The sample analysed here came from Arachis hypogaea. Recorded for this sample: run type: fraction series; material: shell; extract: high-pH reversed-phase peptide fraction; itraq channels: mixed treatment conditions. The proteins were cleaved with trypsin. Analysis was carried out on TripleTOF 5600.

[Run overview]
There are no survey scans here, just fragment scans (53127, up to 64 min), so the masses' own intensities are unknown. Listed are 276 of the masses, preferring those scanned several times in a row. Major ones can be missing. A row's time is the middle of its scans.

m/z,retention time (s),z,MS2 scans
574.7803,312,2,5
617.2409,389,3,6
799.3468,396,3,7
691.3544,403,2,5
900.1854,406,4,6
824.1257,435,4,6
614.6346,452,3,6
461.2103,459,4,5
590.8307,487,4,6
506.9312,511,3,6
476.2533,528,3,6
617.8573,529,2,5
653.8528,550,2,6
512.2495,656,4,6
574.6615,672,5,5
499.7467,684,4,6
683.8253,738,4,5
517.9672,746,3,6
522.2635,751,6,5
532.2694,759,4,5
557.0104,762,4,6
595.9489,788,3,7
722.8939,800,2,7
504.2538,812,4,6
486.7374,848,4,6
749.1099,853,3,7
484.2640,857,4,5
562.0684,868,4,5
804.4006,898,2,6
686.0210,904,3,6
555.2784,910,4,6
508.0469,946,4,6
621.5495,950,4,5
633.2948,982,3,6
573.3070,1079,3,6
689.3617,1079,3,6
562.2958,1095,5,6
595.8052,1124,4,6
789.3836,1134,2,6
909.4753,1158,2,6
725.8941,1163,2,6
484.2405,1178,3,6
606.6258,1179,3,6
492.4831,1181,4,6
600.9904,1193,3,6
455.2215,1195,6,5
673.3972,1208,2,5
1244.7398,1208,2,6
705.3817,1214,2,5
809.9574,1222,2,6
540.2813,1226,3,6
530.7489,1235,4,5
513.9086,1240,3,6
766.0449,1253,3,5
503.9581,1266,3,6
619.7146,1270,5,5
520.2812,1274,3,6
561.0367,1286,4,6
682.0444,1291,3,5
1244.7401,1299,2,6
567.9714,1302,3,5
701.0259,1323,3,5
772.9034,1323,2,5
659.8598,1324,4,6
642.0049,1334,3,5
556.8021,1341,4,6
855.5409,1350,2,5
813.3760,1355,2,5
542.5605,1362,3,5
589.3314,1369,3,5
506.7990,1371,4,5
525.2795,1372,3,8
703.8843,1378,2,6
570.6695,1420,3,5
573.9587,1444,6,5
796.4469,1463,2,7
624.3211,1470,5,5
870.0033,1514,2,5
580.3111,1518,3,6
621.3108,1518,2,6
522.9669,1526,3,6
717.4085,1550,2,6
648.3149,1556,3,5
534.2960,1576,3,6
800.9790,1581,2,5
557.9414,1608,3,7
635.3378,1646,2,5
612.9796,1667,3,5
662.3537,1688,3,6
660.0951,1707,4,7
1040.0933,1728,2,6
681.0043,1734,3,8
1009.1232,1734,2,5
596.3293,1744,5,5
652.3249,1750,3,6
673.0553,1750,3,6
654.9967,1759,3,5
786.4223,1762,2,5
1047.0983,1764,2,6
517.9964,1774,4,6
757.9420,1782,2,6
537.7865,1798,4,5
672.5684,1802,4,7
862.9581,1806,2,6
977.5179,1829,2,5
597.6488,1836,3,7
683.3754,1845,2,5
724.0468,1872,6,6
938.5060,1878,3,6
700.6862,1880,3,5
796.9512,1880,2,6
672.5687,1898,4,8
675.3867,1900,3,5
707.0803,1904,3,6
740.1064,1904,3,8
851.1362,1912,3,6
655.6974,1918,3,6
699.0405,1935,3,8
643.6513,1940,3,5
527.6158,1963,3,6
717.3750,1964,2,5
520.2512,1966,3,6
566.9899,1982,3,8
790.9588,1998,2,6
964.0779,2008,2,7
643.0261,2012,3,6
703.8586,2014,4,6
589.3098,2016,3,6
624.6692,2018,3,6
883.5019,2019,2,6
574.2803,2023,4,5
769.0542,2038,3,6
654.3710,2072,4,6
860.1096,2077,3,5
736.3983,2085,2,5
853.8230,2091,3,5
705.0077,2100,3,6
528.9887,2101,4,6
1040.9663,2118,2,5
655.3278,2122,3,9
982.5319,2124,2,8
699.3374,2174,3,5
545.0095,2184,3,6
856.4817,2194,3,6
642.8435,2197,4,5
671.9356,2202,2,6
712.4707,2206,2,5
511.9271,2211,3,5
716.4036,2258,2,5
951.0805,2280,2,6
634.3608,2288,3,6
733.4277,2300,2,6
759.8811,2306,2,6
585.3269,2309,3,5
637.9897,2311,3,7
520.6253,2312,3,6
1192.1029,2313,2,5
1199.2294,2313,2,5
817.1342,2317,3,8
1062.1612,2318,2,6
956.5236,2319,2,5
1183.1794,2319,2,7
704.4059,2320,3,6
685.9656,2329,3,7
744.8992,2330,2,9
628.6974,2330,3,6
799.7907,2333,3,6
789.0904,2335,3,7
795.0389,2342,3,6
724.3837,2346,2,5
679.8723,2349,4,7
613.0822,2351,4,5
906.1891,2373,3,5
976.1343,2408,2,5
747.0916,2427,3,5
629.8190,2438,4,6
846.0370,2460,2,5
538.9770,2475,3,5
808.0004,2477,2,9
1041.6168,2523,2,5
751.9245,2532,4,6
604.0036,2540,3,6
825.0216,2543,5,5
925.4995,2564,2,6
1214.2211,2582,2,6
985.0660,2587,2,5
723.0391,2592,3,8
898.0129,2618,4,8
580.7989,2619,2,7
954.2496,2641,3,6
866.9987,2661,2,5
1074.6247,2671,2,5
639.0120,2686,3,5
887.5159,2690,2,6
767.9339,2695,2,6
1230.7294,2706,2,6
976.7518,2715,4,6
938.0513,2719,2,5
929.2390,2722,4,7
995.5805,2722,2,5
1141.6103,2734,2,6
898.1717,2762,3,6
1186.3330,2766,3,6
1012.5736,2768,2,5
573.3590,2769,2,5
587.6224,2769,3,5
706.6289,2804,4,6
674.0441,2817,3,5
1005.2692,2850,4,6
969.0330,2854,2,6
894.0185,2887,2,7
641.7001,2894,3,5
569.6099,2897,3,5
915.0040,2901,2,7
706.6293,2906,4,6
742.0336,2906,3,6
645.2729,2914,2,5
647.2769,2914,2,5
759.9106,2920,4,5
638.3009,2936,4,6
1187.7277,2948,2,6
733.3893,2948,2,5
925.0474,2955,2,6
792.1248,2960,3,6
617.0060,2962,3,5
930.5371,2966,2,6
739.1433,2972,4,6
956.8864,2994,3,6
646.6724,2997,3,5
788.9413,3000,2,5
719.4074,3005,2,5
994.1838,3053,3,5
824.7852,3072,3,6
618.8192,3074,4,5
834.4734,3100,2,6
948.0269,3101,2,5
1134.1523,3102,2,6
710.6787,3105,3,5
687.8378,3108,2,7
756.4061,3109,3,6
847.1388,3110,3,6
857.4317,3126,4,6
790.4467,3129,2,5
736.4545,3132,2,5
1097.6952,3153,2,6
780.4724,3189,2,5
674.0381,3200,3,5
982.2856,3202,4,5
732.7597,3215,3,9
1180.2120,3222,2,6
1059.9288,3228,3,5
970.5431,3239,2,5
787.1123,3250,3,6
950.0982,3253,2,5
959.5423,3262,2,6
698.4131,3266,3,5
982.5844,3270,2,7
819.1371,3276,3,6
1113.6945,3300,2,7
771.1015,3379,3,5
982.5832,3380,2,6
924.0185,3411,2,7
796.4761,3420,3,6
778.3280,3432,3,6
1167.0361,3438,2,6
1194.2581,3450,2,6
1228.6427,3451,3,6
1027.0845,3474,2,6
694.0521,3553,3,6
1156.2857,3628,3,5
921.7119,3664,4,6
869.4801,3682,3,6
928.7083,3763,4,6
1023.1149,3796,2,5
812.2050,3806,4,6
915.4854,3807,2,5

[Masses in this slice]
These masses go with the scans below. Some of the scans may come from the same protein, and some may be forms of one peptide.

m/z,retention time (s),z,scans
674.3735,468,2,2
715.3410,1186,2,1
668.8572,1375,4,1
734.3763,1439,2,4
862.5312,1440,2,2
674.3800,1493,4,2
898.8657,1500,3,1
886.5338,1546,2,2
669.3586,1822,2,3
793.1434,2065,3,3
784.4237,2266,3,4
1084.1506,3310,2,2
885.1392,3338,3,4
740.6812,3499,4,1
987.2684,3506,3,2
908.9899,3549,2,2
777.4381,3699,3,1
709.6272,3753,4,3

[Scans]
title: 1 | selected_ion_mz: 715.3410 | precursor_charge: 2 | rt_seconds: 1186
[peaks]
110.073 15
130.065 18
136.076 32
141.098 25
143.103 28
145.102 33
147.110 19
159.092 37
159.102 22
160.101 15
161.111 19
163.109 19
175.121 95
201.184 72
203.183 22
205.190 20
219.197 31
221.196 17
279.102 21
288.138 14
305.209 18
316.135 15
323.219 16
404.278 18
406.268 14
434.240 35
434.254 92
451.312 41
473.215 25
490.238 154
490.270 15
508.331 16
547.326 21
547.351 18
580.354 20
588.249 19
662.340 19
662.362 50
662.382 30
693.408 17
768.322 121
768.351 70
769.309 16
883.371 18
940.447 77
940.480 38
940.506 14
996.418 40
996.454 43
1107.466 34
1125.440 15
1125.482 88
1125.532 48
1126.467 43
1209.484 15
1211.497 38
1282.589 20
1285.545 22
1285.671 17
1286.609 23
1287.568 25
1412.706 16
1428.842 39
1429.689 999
Proposed peptide: (itraq8)-ELDYDWER
Certainty: very high
From: Carbamoyl phosphate synthase arginine-specific large chain, chloroplastic (Ahy_B08g094124, A0A444Y823)
Interpreted peaks: {"parent": 1429.69, "y3": 490.24, "y5": 768.32, "y1": 175.12, "b1": 434.25, "b5": 940.45, "b3": 662.36, "y7": 996.45, "W immonium": 159.09, "Y immonium": 136.08, "y3-NH3": 473.22, "y4-NH3": 588.25, "whole tag": 305.21, "y6": 883.37, "a1": 406.27}

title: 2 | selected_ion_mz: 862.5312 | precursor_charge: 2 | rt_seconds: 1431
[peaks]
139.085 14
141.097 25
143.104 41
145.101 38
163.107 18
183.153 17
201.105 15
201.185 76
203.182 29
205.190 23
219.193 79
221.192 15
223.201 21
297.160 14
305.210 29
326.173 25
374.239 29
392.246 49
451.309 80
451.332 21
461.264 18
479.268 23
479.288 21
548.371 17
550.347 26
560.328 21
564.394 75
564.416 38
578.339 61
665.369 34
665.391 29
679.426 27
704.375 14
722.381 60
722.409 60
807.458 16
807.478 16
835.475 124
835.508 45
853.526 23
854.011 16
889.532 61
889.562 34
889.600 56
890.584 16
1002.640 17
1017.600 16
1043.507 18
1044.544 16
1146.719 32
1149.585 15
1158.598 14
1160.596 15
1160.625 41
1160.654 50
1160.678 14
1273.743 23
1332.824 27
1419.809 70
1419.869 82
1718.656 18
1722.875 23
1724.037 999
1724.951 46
Proposed peptide: (itraq8)-SSVSGLPIDLK(itraq8)
Certainty: very high
From: Enoyl-[acyl-carrier-protein] reductase [NADH], chloroplastic (ENR1-2, D8KXZ7)
Interpreted peaks: {"parent": 1724.04, "b6": 835.48, "y2": 564.39, "b3": 578.34, "b5": 722.41, "b9": 1160.65, "b1": 392.25, "y5": 889.56, "b4": 665.37, "y8": 1146.72, "whole tag": 305.21, "y10": 1332.82, "y3": 679.43, "a3": 550.35, "b2": 479.27, "b10": 1273.74, "parent-H2O^2": 853.53, "b3-H2O": 560.33, "b2-H2O": 461.26, "y6": 1002.64, "parent-NH3^2": 854.01, "b5-H2O": 704.38}

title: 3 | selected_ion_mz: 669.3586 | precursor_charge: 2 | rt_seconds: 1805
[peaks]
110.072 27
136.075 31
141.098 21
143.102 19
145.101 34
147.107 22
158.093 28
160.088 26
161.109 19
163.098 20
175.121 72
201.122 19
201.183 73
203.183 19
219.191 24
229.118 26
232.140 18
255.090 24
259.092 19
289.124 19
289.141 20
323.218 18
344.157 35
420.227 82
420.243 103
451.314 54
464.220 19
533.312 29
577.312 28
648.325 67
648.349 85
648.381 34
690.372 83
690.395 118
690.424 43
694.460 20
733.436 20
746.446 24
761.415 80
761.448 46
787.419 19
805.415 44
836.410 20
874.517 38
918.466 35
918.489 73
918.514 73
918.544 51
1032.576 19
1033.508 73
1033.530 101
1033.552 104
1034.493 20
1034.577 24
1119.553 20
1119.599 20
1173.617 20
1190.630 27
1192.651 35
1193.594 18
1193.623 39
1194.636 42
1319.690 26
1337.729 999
Proposed peptide: (itraq8)-DLDLISAMR
Certainty: very high
From: Glycine-rich protein (Ahy_B05g077971, A0A444Z604)
Interpreted peaks: {"parent": 1337.73, "y6": 690.40, "b1": 420.24, "b3": 648.35, "y8": 918.51, "y1": 175.12, "b4": 761.45, "y7": 805.42, "b5": 874.52, "y5": 577.31, "y1-NH3": 158.09, "a4": 733.44, "y7-H2O": 787.42, "y4": 464.22, "b7": 1032.58}

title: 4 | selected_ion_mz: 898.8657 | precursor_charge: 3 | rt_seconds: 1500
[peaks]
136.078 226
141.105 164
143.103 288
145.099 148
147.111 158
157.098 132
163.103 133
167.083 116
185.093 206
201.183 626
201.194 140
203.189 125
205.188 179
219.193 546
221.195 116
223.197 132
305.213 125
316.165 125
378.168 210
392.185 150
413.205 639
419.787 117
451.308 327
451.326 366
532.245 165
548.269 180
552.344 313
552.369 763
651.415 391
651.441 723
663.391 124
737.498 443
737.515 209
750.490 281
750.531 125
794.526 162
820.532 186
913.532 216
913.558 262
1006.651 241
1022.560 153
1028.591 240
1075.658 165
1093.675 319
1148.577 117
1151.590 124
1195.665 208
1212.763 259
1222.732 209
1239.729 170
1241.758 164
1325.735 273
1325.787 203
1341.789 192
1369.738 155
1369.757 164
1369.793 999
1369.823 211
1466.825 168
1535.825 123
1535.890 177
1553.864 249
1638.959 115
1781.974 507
Proposed peptide: (itraq8)-K(itraq8)TPASFEPSIDYVVTK(itraq8)
Certainty: very high
From: Carbamoyl phosphate synthase arginine-specific large chain, chloroplastic (Ahy_B08g094124, A0A444Y823)
Interpreted peaks: {"b7": 1369.79, "y2": 552.37, "y3": 651.44, "internal-PSID": 413.21, "b11": 1781.97, "y1": 451.33, "b5": 1093.68, "y4": 750.49, "y5": 913.56, "b9": 1553.86, "b4": 1006.65, "y6": 1028.59, "Y immonium": 136.08, "internal-DYV": 378.17, "b1": 737.52, "b6-H2O": 1222.73, "internal-PS": 185.09, "y9": 1325.79, "a7": 1341.79, "b9-H2O": 1535.89, "b8": 1466.83, "b5-H2O": 1075.66, "b13^2": 1022.56, "internal-PS-CO": 157.10, "whole tag": 305.21, "y9^2": 663.39, "b2^2": 419.79, "internal-PS-H2O": 167.08}

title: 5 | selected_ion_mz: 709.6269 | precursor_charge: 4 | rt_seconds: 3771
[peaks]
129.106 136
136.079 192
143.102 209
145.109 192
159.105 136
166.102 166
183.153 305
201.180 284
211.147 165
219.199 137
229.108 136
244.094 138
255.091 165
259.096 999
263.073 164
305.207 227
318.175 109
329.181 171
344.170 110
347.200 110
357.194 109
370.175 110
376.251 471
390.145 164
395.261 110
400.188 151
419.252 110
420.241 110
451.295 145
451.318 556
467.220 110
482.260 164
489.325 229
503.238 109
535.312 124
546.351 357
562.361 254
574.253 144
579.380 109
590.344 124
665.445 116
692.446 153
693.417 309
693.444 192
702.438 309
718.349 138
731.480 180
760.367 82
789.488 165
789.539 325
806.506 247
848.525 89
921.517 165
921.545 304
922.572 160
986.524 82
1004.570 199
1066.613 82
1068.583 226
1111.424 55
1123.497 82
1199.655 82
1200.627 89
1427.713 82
Proposed peptide: (itraq8)-AIGFIDM(ox)MIDYSIANAPLQK(itraq8)
Certainty: high
Close rivals: (itraq8)-AIGFIDMM(ox)IDYSIANAPLQK(itraq8), very low
These differ only in where the modification sits.
From: Enoyl-[acyl-carrier-protein] reductase [NADH], chloroplastic (ENR1-2, D8KXZ7)
Interpreted peaks (best match): {"y1": 451.32, "b1": 376.25, "b3": 546.35, "b4": 693.42, "b6": 921.55, "y2-NH3": 562.36, "b5": 806.51, "b2": 489.33, "b7": 1068.58, "b7-CH4SO": 1004.57, "y4^2": 395.26, "y2": 579.38, "b10": 1427.71}

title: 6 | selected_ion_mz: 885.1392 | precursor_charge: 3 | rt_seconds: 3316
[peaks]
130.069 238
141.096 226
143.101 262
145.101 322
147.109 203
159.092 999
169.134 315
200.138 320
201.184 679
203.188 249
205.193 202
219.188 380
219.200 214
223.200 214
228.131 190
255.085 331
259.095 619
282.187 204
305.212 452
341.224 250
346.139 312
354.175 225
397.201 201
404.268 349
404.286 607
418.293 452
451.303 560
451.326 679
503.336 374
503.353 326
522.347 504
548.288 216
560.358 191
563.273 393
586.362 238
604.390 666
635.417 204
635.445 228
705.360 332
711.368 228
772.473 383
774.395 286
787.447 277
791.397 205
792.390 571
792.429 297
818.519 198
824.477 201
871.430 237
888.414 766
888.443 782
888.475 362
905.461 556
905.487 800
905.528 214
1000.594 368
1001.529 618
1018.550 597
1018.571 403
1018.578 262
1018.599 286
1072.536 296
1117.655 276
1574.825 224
Proposed peptide: (itraq8)-IDGDSIIVMDAFALPVEGTETR
Certainty: high
From: MPN domain-containing protein (Ahy_A08g040750, A0A445C072)
Interpreted peaks: {"b6": 905.49, "y8": 888.44, "y9": 1001.53, "b5": 792.39, "b1": 418.29, "whole tag": 305.21, "b7": 1018.57, "y5": 563.27, "b4": 705.36, "b5-H2O": 774.40, "b8": 1117.66, "y8-NH3": 871.43, "y7": 791.40}

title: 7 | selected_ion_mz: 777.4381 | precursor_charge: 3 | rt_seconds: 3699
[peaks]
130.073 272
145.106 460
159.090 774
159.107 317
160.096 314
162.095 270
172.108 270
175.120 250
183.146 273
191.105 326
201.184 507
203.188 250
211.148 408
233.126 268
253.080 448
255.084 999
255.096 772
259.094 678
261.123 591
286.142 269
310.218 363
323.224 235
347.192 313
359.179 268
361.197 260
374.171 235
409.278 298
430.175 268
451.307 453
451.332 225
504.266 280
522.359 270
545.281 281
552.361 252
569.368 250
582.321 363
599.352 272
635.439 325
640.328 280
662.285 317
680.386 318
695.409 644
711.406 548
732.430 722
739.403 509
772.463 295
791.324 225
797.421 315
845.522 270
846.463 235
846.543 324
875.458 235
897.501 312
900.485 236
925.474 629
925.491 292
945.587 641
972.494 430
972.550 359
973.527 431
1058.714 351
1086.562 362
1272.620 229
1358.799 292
Proposed peptide: (itraq8)-ILSVEVLWNPFEDIVPR
Certainty: very high
From: PPIase cyclophilin-type domain-containing protein (Ahy_A06g030645, A0A445CWX6)
Interpreted peaks: {"W immonium": 159.09, "b6": 945.59, "y5-NH3": 582.32, "y9": 1086.56, "b9": 1358.80, "y5": 599.35, "y1": 175.12, "y15^2": 900.49, "y7": 875.46, "y10": 1272.62}

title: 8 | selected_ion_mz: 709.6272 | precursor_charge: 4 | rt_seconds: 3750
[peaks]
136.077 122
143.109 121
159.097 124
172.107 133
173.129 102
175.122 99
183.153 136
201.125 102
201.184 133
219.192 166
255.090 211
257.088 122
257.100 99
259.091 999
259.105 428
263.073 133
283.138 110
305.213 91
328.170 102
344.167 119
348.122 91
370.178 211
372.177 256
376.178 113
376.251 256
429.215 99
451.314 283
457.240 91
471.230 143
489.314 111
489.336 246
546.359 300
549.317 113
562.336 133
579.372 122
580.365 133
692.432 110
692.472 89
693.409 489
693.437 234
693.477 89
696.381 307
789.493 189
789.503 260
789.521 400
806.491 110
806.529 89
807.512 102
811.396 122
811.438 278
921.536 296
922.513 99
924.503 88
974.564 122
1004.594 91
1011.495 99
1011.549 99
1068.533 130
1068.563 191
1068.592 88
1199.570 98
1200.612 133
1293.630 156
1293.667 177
Same precursor as scan 5 and at about the same time. The peaks in common include that scan's b1, b2, b3, b6, b7, y1 and y2.
Proposed peptide: (itraq8)-AIGFIDM(ox)MIDYSIANAPLQK(itraq8)
Certainty: high
Close rivals: (itraq8)-AIGFIDMM(ox)IDYSIANAPLQK(itraq8), very low
These differ only in where the modification sits.
From: Enoyl-[acyl-carrier-protein] reductase [NADH], chloroplastic (ENR1-2, D8KXZ7)
Interpreted peaks (best match): {"y4": 789.52, "b3": 546.36, "b6": 921.54, "y1": 451.31, "b1": 376.25, "b2": 489.34, "b4": 693.44, "b7": 1068.56, "Y immonium": 136.08, "y2": 579.37, "whole tag": 305.21, "y3": 692.47}

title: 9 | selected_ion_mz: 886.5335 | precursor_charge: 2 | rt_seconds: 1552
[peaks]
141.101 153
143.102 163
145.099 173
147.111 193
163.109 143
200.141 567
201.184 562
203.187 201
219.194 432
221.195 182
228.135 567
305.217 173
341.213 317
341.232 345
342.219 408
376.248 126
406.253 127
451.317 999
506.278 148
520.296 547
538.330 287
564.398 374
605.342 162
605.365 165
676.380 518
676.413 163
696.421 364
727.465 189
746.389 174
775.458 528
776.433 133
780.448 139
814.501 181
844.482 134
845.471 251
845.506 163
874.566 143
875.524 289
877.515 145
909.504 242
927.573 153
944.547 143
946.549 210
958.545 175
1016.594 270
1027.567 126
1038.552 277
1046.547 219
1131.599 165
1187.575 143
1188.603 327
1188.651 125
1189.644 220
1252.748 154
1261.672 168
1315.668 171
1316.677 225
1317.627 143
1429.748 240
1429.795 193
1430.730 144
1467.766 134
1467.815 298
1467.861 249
Proposed peptide: (itraq8)-TNPEVLSYLK(itraq8)
Certainty: very high
From: Prolyl endopeptidase (Ahy_A09g041845, A0A445BDY1)
Interpreted peaks: {"y1": 451.32, "b2": 520.30, "y2": 564.40, "b5": 845.47, "y3": 727.47, "y4": 814.50, "b6": 958.55, "b4": 746.39, "y8": 1252.75, "y5": 927.57, "parent-H2O^2": 877.52, "b1": 406.25, "b7-H2O": 1027.57}

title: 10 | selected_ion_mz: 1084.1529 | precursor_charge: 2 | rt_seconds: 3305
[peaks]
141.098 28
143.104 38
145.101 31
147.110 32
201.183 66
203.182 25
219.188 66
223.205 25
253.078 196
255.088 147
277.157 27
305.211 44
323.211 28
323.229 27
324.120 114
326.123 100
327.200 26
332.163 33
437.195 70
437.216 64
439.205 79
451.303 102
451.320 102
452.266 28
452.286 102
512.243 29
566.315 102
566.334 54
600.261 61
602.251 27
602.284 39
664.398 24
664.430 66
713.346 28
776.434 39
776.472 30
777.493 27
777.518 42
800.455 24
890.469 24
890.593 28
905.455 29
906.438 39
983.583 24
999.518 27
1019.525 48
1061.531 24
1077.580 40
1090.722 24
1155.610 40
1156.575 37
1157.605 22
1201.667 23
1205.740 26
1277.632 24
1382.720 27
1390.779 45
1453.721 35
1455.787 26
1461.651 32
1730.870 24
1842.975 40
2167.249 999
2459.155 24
Proposed peptide: (itraq8)-FNPLWN(deam)SLILGGVK(itraq8)
Certainty: high
From: Proteasome subunit beta (Ahy_A06g027479, A0A445CNU0)
Interpreted peaks: {"b2": 566.32, "y1": 451.32, "b1": 452.29, "y4": 664.43, "b9": 1390.78, "y5": 777.52, "b6": 1077.58, "b4": 776.47, "y6": 890.59, "y9": 1205.74, "y8": 1090.72}

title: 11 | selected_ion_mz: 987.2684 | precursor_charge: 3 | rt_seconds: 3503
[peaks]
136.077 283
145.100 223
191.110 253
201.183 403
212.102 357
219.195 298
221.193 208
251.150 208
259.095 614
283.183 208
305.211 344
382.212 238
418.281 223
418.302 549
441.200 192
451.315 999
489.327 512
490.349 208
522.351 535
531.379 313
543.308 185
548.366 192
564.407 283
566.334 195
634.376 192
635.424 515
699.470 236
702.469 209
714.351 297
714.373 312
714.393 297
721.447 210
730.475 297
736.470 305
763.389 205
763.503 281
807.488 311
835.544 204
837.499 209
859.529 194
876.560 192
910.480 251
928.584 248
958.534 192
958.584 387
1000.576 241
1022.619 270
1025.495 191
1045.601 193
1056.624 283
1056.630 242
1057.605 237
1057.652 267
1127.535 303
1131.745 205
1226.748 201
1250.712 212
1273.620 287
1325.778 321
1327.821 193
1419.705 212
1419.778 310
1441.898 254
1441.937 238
Proposed peptide: (itraq8)-LLAQEVSSSEAVPNVAALLQALK(itraq8)
Certainty: very high
From: Peptidoglycan binding-like domain-containing protein (Ahy_B09g098363, A0A444XR62)
Interpreted peaks: {"y1": 451.32, "b1": 418.30, "y7-NH3^2": 522.35, "b6": 958.58, "whole tag": 305.21, "b2": 531.38, "b11": 1419.78, "b4": 730.48, "y2": 564.41, "y4": 763.50, "y11": 1441.90, "y11^2": 721.45, "y8": 1131.75, "b5": 859.53, "b7": 1045.60, "y10-NH3": 1327.82}

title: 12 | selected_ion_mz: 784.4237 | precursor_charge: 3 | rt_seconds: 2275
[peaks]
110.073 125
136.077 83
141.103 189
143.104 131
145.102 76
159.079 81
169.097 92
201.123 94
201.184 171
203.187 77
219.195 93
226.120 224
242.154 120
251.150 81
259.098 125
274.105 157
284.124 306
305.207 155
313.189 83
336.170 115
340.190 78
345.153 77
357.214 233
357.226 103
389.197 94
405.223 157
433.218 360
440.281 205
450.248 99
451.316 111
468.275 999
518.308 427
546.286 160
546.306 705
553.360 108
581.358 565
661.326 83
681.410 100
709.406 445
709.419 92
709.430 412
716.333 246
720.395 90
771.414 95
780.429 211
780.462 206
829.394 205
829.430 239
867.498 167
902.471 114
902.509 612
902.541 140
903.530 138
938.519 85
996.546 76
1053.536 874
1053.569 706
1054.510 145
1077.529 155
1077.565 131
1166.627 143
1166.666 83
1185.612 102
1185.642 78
Proposed peptide: (itraq8)-YLQASADIPADPPTHLPQI
Certainty: very high
From: Glucose-6-phosphate isomerase (Ahy_B10g105390, A0A444X813)
Interpreted peaks: {"b1": 468.28, "b7": 1053.54, "internal-PPTHL": 546.31, "y8": 902.51, "b2": 581.36, "internal-PPTH": 433.22, "internal-PAD": 284.12, "y3": 357.21, "b4": 780.46, "a1": 440.28, "b5": 867.50, "internal-SAD": 274.11, "b8": 1166.63, "H immonium": 110.07, "a2": 553.36, "y11": 1185.61, "b3": 709.42, "b6": 938.52, "Y immonium": 136.08, "internal-LQA": 313.19, "y3-NH3": 340.19}

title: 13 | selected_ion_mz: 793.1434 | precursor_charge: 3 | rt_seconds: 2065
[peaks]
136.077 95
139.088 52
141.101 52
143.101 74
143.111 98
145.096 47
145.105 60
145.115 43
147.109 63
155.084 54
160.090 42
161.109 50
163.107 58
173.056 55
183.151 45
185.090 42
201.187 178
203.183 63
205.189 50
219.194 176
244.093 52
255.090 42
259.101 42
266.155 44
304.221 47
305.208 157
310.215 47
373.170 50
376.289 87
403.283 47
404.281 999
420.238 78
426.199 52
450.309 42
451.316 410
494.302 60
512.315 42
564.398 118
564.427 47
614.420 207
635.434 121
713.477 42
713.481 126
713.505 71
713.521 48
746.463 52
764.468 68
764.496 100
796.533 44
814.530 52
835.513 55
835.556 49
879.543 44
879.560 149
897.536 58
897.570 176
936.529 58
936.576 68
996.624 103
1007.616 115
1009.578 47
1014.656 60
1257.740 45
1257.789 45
Proposed peptide: (itraq8)-VPIVTTVN(deam)GAIATAEAIK(itraq8)
Certainty: high
From: Carbamoyl phosphate synthase arginine-specific large chain, chloroplastic (Ahy_B08g094124, A0A444Y823)
Interpreted peaks: {"b1": 404.28, "y1": 451.32, "b3": 614.42, "b6-H2O": 897.57, "b4": 713.48, "y3": 635.43, "y2": 564.40, "y7": 1007.62, "b7-H2O": 996.62, "y4": 764.50, "a1": 376.29, "y6": 936.58, "b7": 1014.66, "internal-N(deam)G": 173.06, "y5": 835.51, "internal-N(deam)GA": 244.09, "y4-H2O": 746.46, "b5": 814.53, "internal-TVN(deam)G": 373.17, "internal-PIV": 310.22, "b10": 1257.74, "b5-H2O": 796.53}

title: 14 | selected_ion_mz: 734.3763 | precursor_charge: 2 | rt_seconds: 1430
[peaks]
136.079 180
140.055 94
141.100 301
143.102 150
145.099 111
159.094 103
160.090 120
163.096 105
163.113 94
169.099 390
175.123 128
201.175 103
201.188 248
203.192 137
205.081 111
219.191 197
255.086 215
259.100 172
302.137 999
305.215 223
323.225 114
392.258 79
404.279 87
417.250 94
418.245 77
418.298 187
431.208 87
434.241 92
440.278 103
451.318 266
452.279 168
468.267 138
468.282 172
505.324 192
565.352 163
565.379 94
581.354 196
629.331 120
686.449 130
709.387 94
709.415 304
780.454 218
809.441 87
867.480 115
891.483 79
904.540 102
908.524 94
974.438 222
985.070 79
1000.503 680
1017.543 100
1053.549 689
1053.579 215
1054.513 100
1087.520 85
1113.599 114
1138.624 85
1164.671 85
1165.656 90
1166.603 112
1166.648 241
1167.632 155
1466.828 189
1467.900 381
Compared with scan 12, this peptide measures about 883.51 Da lighter. The peaks in common include that scan's b1, b2, b3, b4, b5, b7 and b8.
Proposed peptide: (itraq8)-YLQASADIPAD
Certainty: very high
From: Glucose-6-phosphate isomerase (Ahy_B10g105390, A0A444X813)
Interpreted peaks: {"y3": 302.14, "b7": 1053.55, "y10": 1000.50, "b3": 709.42, "b8": 1166.65, "b4": 780.45, "b2": 581.35, "Y immonium": 136.08, "b1": 468.28, "b5": 867.48, "y2": 205.08, "a1": 440.28}

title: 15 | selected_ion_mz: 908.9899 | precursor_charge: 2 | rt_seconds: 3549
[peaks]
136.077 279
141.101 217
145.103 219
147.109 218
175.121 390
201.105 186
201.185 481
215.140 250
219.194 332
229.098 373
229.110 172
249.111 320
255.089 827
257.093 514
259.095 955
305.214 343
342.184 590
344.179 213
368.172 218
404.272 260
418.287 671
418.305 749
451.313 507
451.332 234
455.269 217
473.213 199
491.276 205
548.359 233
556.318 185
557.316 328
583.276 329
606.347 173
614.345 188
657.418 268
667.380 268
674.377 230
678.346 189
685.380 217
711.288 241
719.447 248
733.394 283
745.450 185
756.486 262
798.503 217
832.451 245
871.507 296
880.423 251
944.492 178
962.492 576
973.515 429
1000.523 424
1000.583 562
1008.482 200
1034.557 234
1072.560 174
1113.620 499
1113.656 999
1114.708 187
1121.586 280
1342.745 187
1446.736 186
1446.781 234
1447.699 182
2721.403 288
Proposed peptide: no confident match

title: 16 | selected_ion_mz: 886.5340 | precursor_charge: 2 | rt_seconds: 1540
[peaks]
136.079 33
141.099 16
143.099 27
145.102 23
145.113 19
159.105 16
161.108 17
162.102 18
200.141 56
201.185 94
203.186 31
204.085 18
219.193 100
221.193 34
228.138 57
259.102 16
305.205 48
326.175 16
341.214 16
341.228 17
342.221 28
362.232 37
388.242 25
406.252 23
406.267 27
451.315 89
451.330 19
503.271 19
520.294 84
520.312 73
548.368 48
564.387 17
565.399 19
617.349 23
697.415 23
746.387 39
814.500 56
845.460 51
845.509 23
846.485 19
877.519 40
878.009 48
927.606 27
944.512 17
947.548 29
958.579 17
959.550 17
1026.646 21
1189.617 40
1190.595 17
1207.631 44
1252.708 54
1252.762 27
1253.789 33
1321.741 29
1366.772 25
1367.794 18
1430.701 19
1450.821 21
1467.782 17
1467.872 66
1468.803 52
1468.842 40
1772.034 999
The same precursor as scan 9 and at about the same time. Shared peaks include that scan's b4, b5, y1, y4 and y8.
Proposed peptide: (itraq8)-TNPEVLSYLK(itraq8)
Certainty: very high
From: Prolyl endopeptidase (Ahy_A09g041845, A0A445BDY1)
Interpreted peaks: {"parent": 1772.03, "y1": 451.32, "b2": 520.31, "y4": 814.50, "b5": 845.46, "parent-NH3^2": 878.01, "parent-H2O^2": 877.52, "b4": 746.39, "Y immonium": 136.08, "b9": 1321.74, "y8": 1252.76, "b1": 406.27, "y9": 1366.77, "b3": 617.35, "y6": 1026.65, "b2-NH3": 503.27}

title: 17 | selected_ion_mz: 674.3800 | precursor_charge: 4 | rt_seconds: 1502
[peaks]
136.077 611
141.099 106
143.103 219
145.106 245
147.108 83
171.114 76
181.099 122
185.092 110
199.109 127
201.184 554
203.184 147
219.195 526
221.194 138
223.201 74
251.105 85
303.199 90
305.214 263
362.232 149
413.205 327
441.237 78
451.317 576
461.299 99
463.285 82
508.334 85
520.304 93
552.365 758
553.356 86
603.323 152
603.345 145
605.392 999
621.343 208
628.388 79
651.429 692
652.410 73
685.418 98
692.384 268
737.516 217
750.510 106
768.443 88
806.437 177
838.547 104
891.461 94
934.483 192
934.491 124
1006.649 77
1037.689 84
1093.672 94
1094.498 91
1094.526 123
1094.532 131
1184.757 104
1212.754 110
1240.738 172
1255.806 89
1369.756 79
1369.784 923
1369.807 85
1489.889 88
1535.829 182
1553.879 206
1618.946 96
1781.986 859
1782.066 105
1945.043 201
Same neutral mass as scan 4, in a different charge state and at about the same time. The peaks in common include that scan's b4, b5, b7, b9, b11, y1, y2 and y3.
Proposed peptide: (itraq8)-K(itraq8)TPASFEPSIDYVVTK(itraq8)
Certainty: very high
From: Carbamoyl phosphate synthase arginine-specific large chain, chloroplastic (Ahy_B08g094124, A0A444Y823)
Interpreted peaks: {"b7": 1369.78, "b11": 1781.99, "y2": 552.37, "y3": 651.43, "Y immonium": 136.08, "y1": 451.32, "internal-PSID": 413.21, "whole tag": 305.21, "b1": 737.52, "b9": 1553.88, "b12": 1945.04, "b6": 1240.74, "internal-TP": 199.11, "internal-TP-H2O": 181.10, "internal-PS": 185.09, "a6": 1212.75, "y4": 750.51, "b2": 838.55, "b5": 1093.67, "b9-H2O^2": 768.44, "b4": 1006.65, "internal-TP-CO": 171.11}
Probable co-eluting peptide: (itraq8)-GTGTANQC(cam)PTIEGGVESFAFK(itraq8)PGK(itraq8), charge 5, m/z 673.95; its peaks: b3 520.30, y3 605.39, b5 692.38, b7 934.49, y4 1037.69, b8 1094.53, y5 1184.76, y8 1489.89, y9 1618.95

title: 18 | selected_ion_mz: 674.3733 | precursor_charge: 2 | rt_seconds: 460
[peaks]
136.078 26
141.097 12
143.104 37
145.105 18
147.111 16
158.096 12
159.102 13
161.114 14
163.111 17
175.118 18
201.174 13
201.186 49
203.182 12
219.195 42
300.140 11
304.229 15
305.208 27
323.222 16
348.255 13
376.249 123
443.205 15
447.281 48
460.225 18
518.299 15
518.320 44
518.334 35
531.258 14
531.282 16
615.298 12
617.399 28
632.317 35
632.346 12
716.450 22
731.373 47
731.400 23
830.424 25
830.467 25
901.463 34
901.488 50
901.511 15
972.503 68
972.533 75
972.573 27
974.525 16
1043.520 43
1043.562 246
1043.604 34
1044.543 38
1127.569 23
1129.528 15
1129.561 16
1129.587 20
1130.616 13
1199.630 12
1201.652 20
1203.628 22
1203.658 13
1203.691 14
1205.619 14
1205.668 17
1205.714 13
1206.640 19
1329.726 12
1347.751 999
Proposed peptide: (itraq8)-AAAVVTAGGGGGR
Certainty: very high
From: NAD(P)H dehydrogenase (quinone) (Ahy_B10g106271, A0A444XA92)
Interpreted peaks: {"parent": 1347.75, "b1": 376.25, "y12": 972.53, "y11": 901.49, "b2": 447.28, "y9": 731.37, "b3": 518.32, "y8": 632.32, "b4": 617.40, "b5": 716.45, "y1": 175.12, "y6": 460.23, "y6-NH3": 443.21, "y7": 531.26, "a1": 348.26}

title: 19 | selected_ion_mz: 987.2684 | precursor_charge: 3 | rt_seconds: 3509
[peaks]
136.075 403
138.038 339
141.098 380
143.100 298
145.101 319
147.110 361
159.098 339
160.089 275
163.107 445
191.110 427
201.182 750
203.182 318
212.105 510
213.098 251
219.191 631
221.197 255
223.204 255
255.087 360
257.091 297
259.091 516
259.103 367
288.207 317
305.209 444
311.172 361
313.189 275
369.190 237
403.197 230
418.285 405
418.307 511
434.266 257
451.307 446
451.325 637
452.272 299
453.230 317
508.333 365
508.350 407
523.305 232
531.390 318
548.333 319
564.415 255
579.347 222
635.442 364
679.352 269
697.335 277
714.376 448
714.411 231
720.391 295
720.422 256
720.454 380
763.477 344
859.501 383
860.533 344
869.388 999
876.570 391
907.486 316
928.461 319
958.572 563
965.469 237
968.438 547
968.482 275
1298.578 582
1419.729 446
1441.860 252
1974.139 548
The same precursor as scan 11 and at about the same time. Shared peaks include that scan's b2, b6 and y1.
Proposed peptide: (itraq8)-LLAQEVSSSEAVPNVAALLQALK(itraq8)
Certainty: low
From: Peptidoglycan binding-like domain-containing protein (Ahy_B09g098363, A0A444XR62), if the peptide is right
Interpreted peaks: {"y1": 451.33, "b6": 958.57, "y5": 876.57, "y3": 635.44, "b2": 531.39}

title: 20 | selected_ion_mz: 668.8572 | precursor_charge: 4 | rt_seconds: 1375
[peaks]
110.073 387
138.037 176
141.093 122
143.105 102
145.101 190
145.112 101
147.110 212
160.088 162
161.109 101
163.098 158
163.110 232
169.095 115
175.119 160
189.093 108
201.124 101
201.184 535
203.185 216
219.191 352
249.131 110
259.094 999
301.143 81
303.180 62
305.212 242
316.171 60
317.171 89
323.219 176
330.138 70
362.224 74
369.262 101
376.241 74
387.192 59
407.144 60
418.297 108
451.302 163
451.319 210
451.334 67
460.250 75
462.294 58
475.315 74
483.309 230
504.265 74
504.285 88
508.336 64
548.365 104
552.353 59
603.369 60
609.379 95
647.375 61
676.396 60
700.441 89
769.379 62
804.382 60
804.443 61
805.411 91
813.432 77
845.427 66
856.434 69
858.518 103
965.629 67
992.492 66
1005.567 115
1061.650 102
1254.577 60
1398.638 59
Proposed peptide: (itraq8)-K(itraq8)IDPVLGSFDSTHYVTER
Certainty: high
From: Prolyl endopeptidase (Ahy_A09g041845, A0A445BDY1)
Interpreted peaks: {"H immonium": 110.07, "whole tag": 305.21, "b3^2": 483.31, "y1": 175.12, "b1^2": 369.26, "y4": 504.29, "b3": 965.63, "y15-H2O^2": 845.43, "y8": 992.49, "y10": 1254.58, "y12": 1398.64, "y3-H2O": 387.19}

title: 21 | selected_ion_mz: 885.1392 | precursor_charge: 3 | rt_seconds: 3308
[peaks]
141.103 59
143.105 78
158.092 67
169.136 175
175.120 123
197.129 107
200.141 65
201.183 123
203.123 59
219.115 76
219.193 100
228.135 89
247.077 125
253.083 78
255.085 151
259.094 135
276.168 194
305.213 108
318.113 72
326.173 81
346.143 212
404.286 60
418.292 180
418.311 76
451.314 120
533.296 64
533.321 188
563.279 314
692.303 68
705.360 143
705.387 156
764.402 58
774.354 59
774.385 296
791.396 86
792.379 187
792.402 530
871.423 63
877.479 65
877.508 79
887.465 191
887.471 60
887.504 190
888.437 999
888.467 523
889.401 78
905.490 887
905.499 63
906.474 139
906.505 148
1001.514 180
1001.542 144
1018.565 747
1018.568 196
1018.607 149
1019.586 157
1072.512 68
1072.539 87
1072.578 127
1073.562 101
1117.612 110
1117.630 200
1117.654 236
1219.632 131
The same precursor as scan 6 and at about the same time. Recurring here: scan 6's b5, b6, b7, b8, y5, y7, y8 and y9.
Proposed peptide: (itraq8)-IDGDSIIVMDAFALPVEGTETR
Certainty: very high
From: MPN domain-containing protein (Ahy_A08g040750, A0A445C072)
Interpreted peaks: {"y8": 888.44, "b6": 905.49, "b5": 792.40, "y5": 563.28, "b5-H2O": 774.39, "internal-VMD": 346.14, "b8": 1117.63, "b7": 1018.57, "y2": 276.17, "b2": 533.32, "b1": 418.29, "y9": 1001.51, "b4": 705.36, "y11": 1219.63, "y10": 1072.58, "y1": 175.12, "whole tag": 305.21, "internal-PV": 197.13, "y7": 791.40, "internal-PVE": 326.17, "internal-MDA": 318.11, "y1-NH3": 158.09, "y8-NH3": 871.42, "b6-H2O": 887.47, "y7-NH3": 774.35, "a5": 764.40}

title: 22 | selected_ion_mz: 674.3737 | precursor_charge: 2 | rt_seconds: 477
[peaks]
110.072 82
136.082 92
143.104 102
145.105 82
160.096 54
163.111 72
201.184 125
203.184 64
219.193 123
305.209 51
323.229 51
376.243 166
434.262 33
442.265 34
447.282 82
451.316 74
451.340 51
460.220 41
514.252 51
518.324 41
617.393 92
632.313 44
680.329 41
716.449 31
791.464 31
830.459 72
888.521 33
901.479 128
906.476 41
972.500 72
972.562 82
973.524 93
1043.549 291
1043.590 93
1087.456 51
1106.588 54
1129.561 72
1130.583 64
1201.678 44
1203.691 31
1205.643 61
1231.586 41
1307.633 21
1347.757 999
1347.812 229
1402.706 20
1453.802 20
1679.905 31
Same precursor as scan 18 and at about the same time. Shared peaks include scan 18's b1, b2, b3, b4, b5, y6, y8 and y11.
Proposed peptide: (itraq8)-AAAVVTAGGGGGR
Certainty: very high
From: NAD(P)H dehydrogenase (quinone) (Ahy_B10g106271, A0A444XA92)
Interpreted peaks: {"parent": 1347.76, "b1": 376.24, "y11": 901.48, "b4": 617.39, "b2": 447.28, "y10": 830.46, "y12": 972.50, "whole tag": 305.21, "y8": 632.31, "b3": 518.32, "y6": 460.22, "b5": 716.45}

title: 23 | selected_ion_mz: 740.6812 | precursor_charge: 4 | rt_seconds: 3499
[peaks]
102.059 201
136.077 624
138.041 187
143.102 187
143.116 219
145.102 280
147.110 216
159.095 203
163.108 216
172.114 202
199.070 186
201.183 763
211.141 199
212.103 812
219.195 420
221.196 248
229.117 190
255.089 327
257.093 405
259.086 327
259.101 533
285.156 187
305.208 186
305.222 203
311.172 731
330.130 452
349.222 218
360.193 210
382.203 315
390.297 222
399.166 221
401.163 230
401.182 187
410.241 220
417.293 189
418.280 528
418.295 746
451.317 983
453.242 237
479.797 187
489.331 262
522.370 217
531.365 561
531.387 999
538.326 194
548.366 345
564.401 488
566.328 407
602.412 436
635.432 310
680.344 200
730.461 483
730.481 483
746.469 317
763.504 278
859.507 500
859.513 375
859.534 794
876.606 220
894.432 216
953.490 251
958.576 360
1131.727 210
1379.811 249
The same neutral mass as scan 11, at another charge and at about the same time. Recurring here: scan 11's b2, b4, b5, b6, y1, y2, y4 and y8.
Proposed peptide: (itraq8)-LLAQEVSSSEAVPNVAALLQALK(itraq8)
Certainty: very high
From: Peptidoglycan binding-like domain-containing protein (Ahy_B09g098363, A0A444XR62)
Interpreted peaks: {"b2": 531.39, "y1": 451.32, "b1": 418.30, "internal-VPN": 311.17, "y2": 564.40, "b4": 730.48, "b3": 602.41, "internal-PNVAAL": 566.33, "b5": 859.51, "b6": 958.58, "y4-NH3": 746.47, "y3": 635.43, "y4": 763.50, "internal-PNVAA": 453.24, "a1": 390.30, "internal-VPNV": 410.24, "y8": 1131.73, "internal-NVA": 285.16}

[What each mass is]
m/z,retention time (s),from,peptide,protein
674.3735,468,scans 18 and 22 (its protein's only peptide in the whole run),(itraq8)-AAAVVTAGGGGGR,NAD(P)H dehydrogenase (quinone) (A0A444XA92) (rests on one peptide)
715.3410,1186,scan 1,(itraq8)-ELDYDWER,"Carbamoyl phosphate synthase arginine-specific large chain, chloroplastic (A0A444Y823)"
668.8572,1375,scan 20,(itraq8)-K(itraq8)IDPVLGSFDSTHYVTER,Prolyl endopeptidase (A0A445BDY1)
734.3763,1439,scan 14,(itraq8)-YLQASADIPAD,Glucose-6-phosphate isomerase (A0A444X813)
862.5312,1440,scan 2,(itraq8)-SSVSGLPIDLK(itraq8),ENR1-2
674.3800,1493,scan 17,(itraq8)-K(itraq8)TPASFEPSIDYVVTK(itraq8),"Carbamoyl phosphate synthase arginine-specific large chain, chloroplastic (A0A444Y823)"
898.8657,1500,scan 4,(itraq8)-K(itraq8)TPASFEPSIDYVVTK(itraq8),"Carbamoyl phosphate synthase arginine-specific large chain, chloroplastic (A0A444Y823)"
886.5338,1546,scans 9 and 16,(itraq8)-TNPEVLSYLK(itraq8),Prolyl endopeptidase (A0A445BDY1)
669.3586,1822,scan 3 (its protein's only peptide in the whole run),(itraq8)-DLDLISAMR,Glycine-rich protein (A0A444Z604) (rests on one peptide)
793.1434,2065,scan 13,(itraq8)-VPIVTTVN(deam)GAIATAEAIK(itraq8),"Carbamoyl phosphate synthase arginine-specific large chain, chloroplastic (A0A444Y823)"
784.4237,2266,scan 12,(itraq8)-YLQASADIPADPPTHLPQI,Glucose-6-phosphate isomerase (A0A444X813)
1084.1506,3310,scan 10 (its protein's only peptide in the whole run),(itraq8)-FNPLWN(deam)SLILGGVK(itraq8),Proteasome subunit beta (A0A445CNU0) (rests on one peptide)
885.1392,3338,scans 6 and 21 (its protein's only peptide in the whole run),(itraq8)-IDGDSIIVMDAFALPVEGTETR,MPN domain-containing protein (A0A445C072) (rests on one peptide)
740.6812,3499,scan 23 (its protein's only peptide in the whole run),(itraq8)-LLAQEVSSSEAVPNVAALLQALK(itraq8),Peptidoglycan binding-like domain-containing protein (A0A444XR62) (rests on one peptide)
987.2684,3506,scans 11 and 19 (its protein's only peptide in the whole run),(itraq8)-LLAQEVSSSEAVPNVAALLQALK(itraq8),Peptidoglycan binding-like domain-containing protein (A0A444XR62) (rests on one peptide)
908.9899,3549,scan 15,no label,-
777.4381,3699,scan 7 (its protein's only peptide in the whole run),(itraq8)-ILSVEVLWNPFEDIVPR,PPIase cyclophilin-type domain-containing protein (A0A445CWX6) (rests on one peptide)
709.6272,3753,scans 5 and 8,(itraq8)-AIGFIDM(ox)MIDYSIANAPLQK(itraq8) (site uncertain),ENR1-2

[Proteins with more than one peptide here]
- Scans 1, 4, 13 and 17: 3 peptides of Carbamoyl phosphate synthase arginine-specific large chain, chloroplastic (Ahy_B08g094124, A0A444Y823). These scans cover residues 431-446, 504-511 and 1141-1158 of its 1178 residues.
- Scans 2, 5 and 8: 2 peptides of Enoyl-[acyl-carrier-protein] reductase [NADH], chloroplastic (ENR1-2, D8KXZ7). These scans cover residues 79-89 and 315-334 of its 389 residues.
- Scans 9, 16 and 20: 2 peptides of Prolyl endopeptidase (Ahy_A09g041845, A0A445BDY1). These scans cover residues 102-111 and 492-509 of its 776 residues.
- Scans 12 and 14: 2 peptides of Glucose-6-phosphate isomerase (Ahy_B10g105390, A0A444X813). These scans cover residues 550-568 of its 568 residues.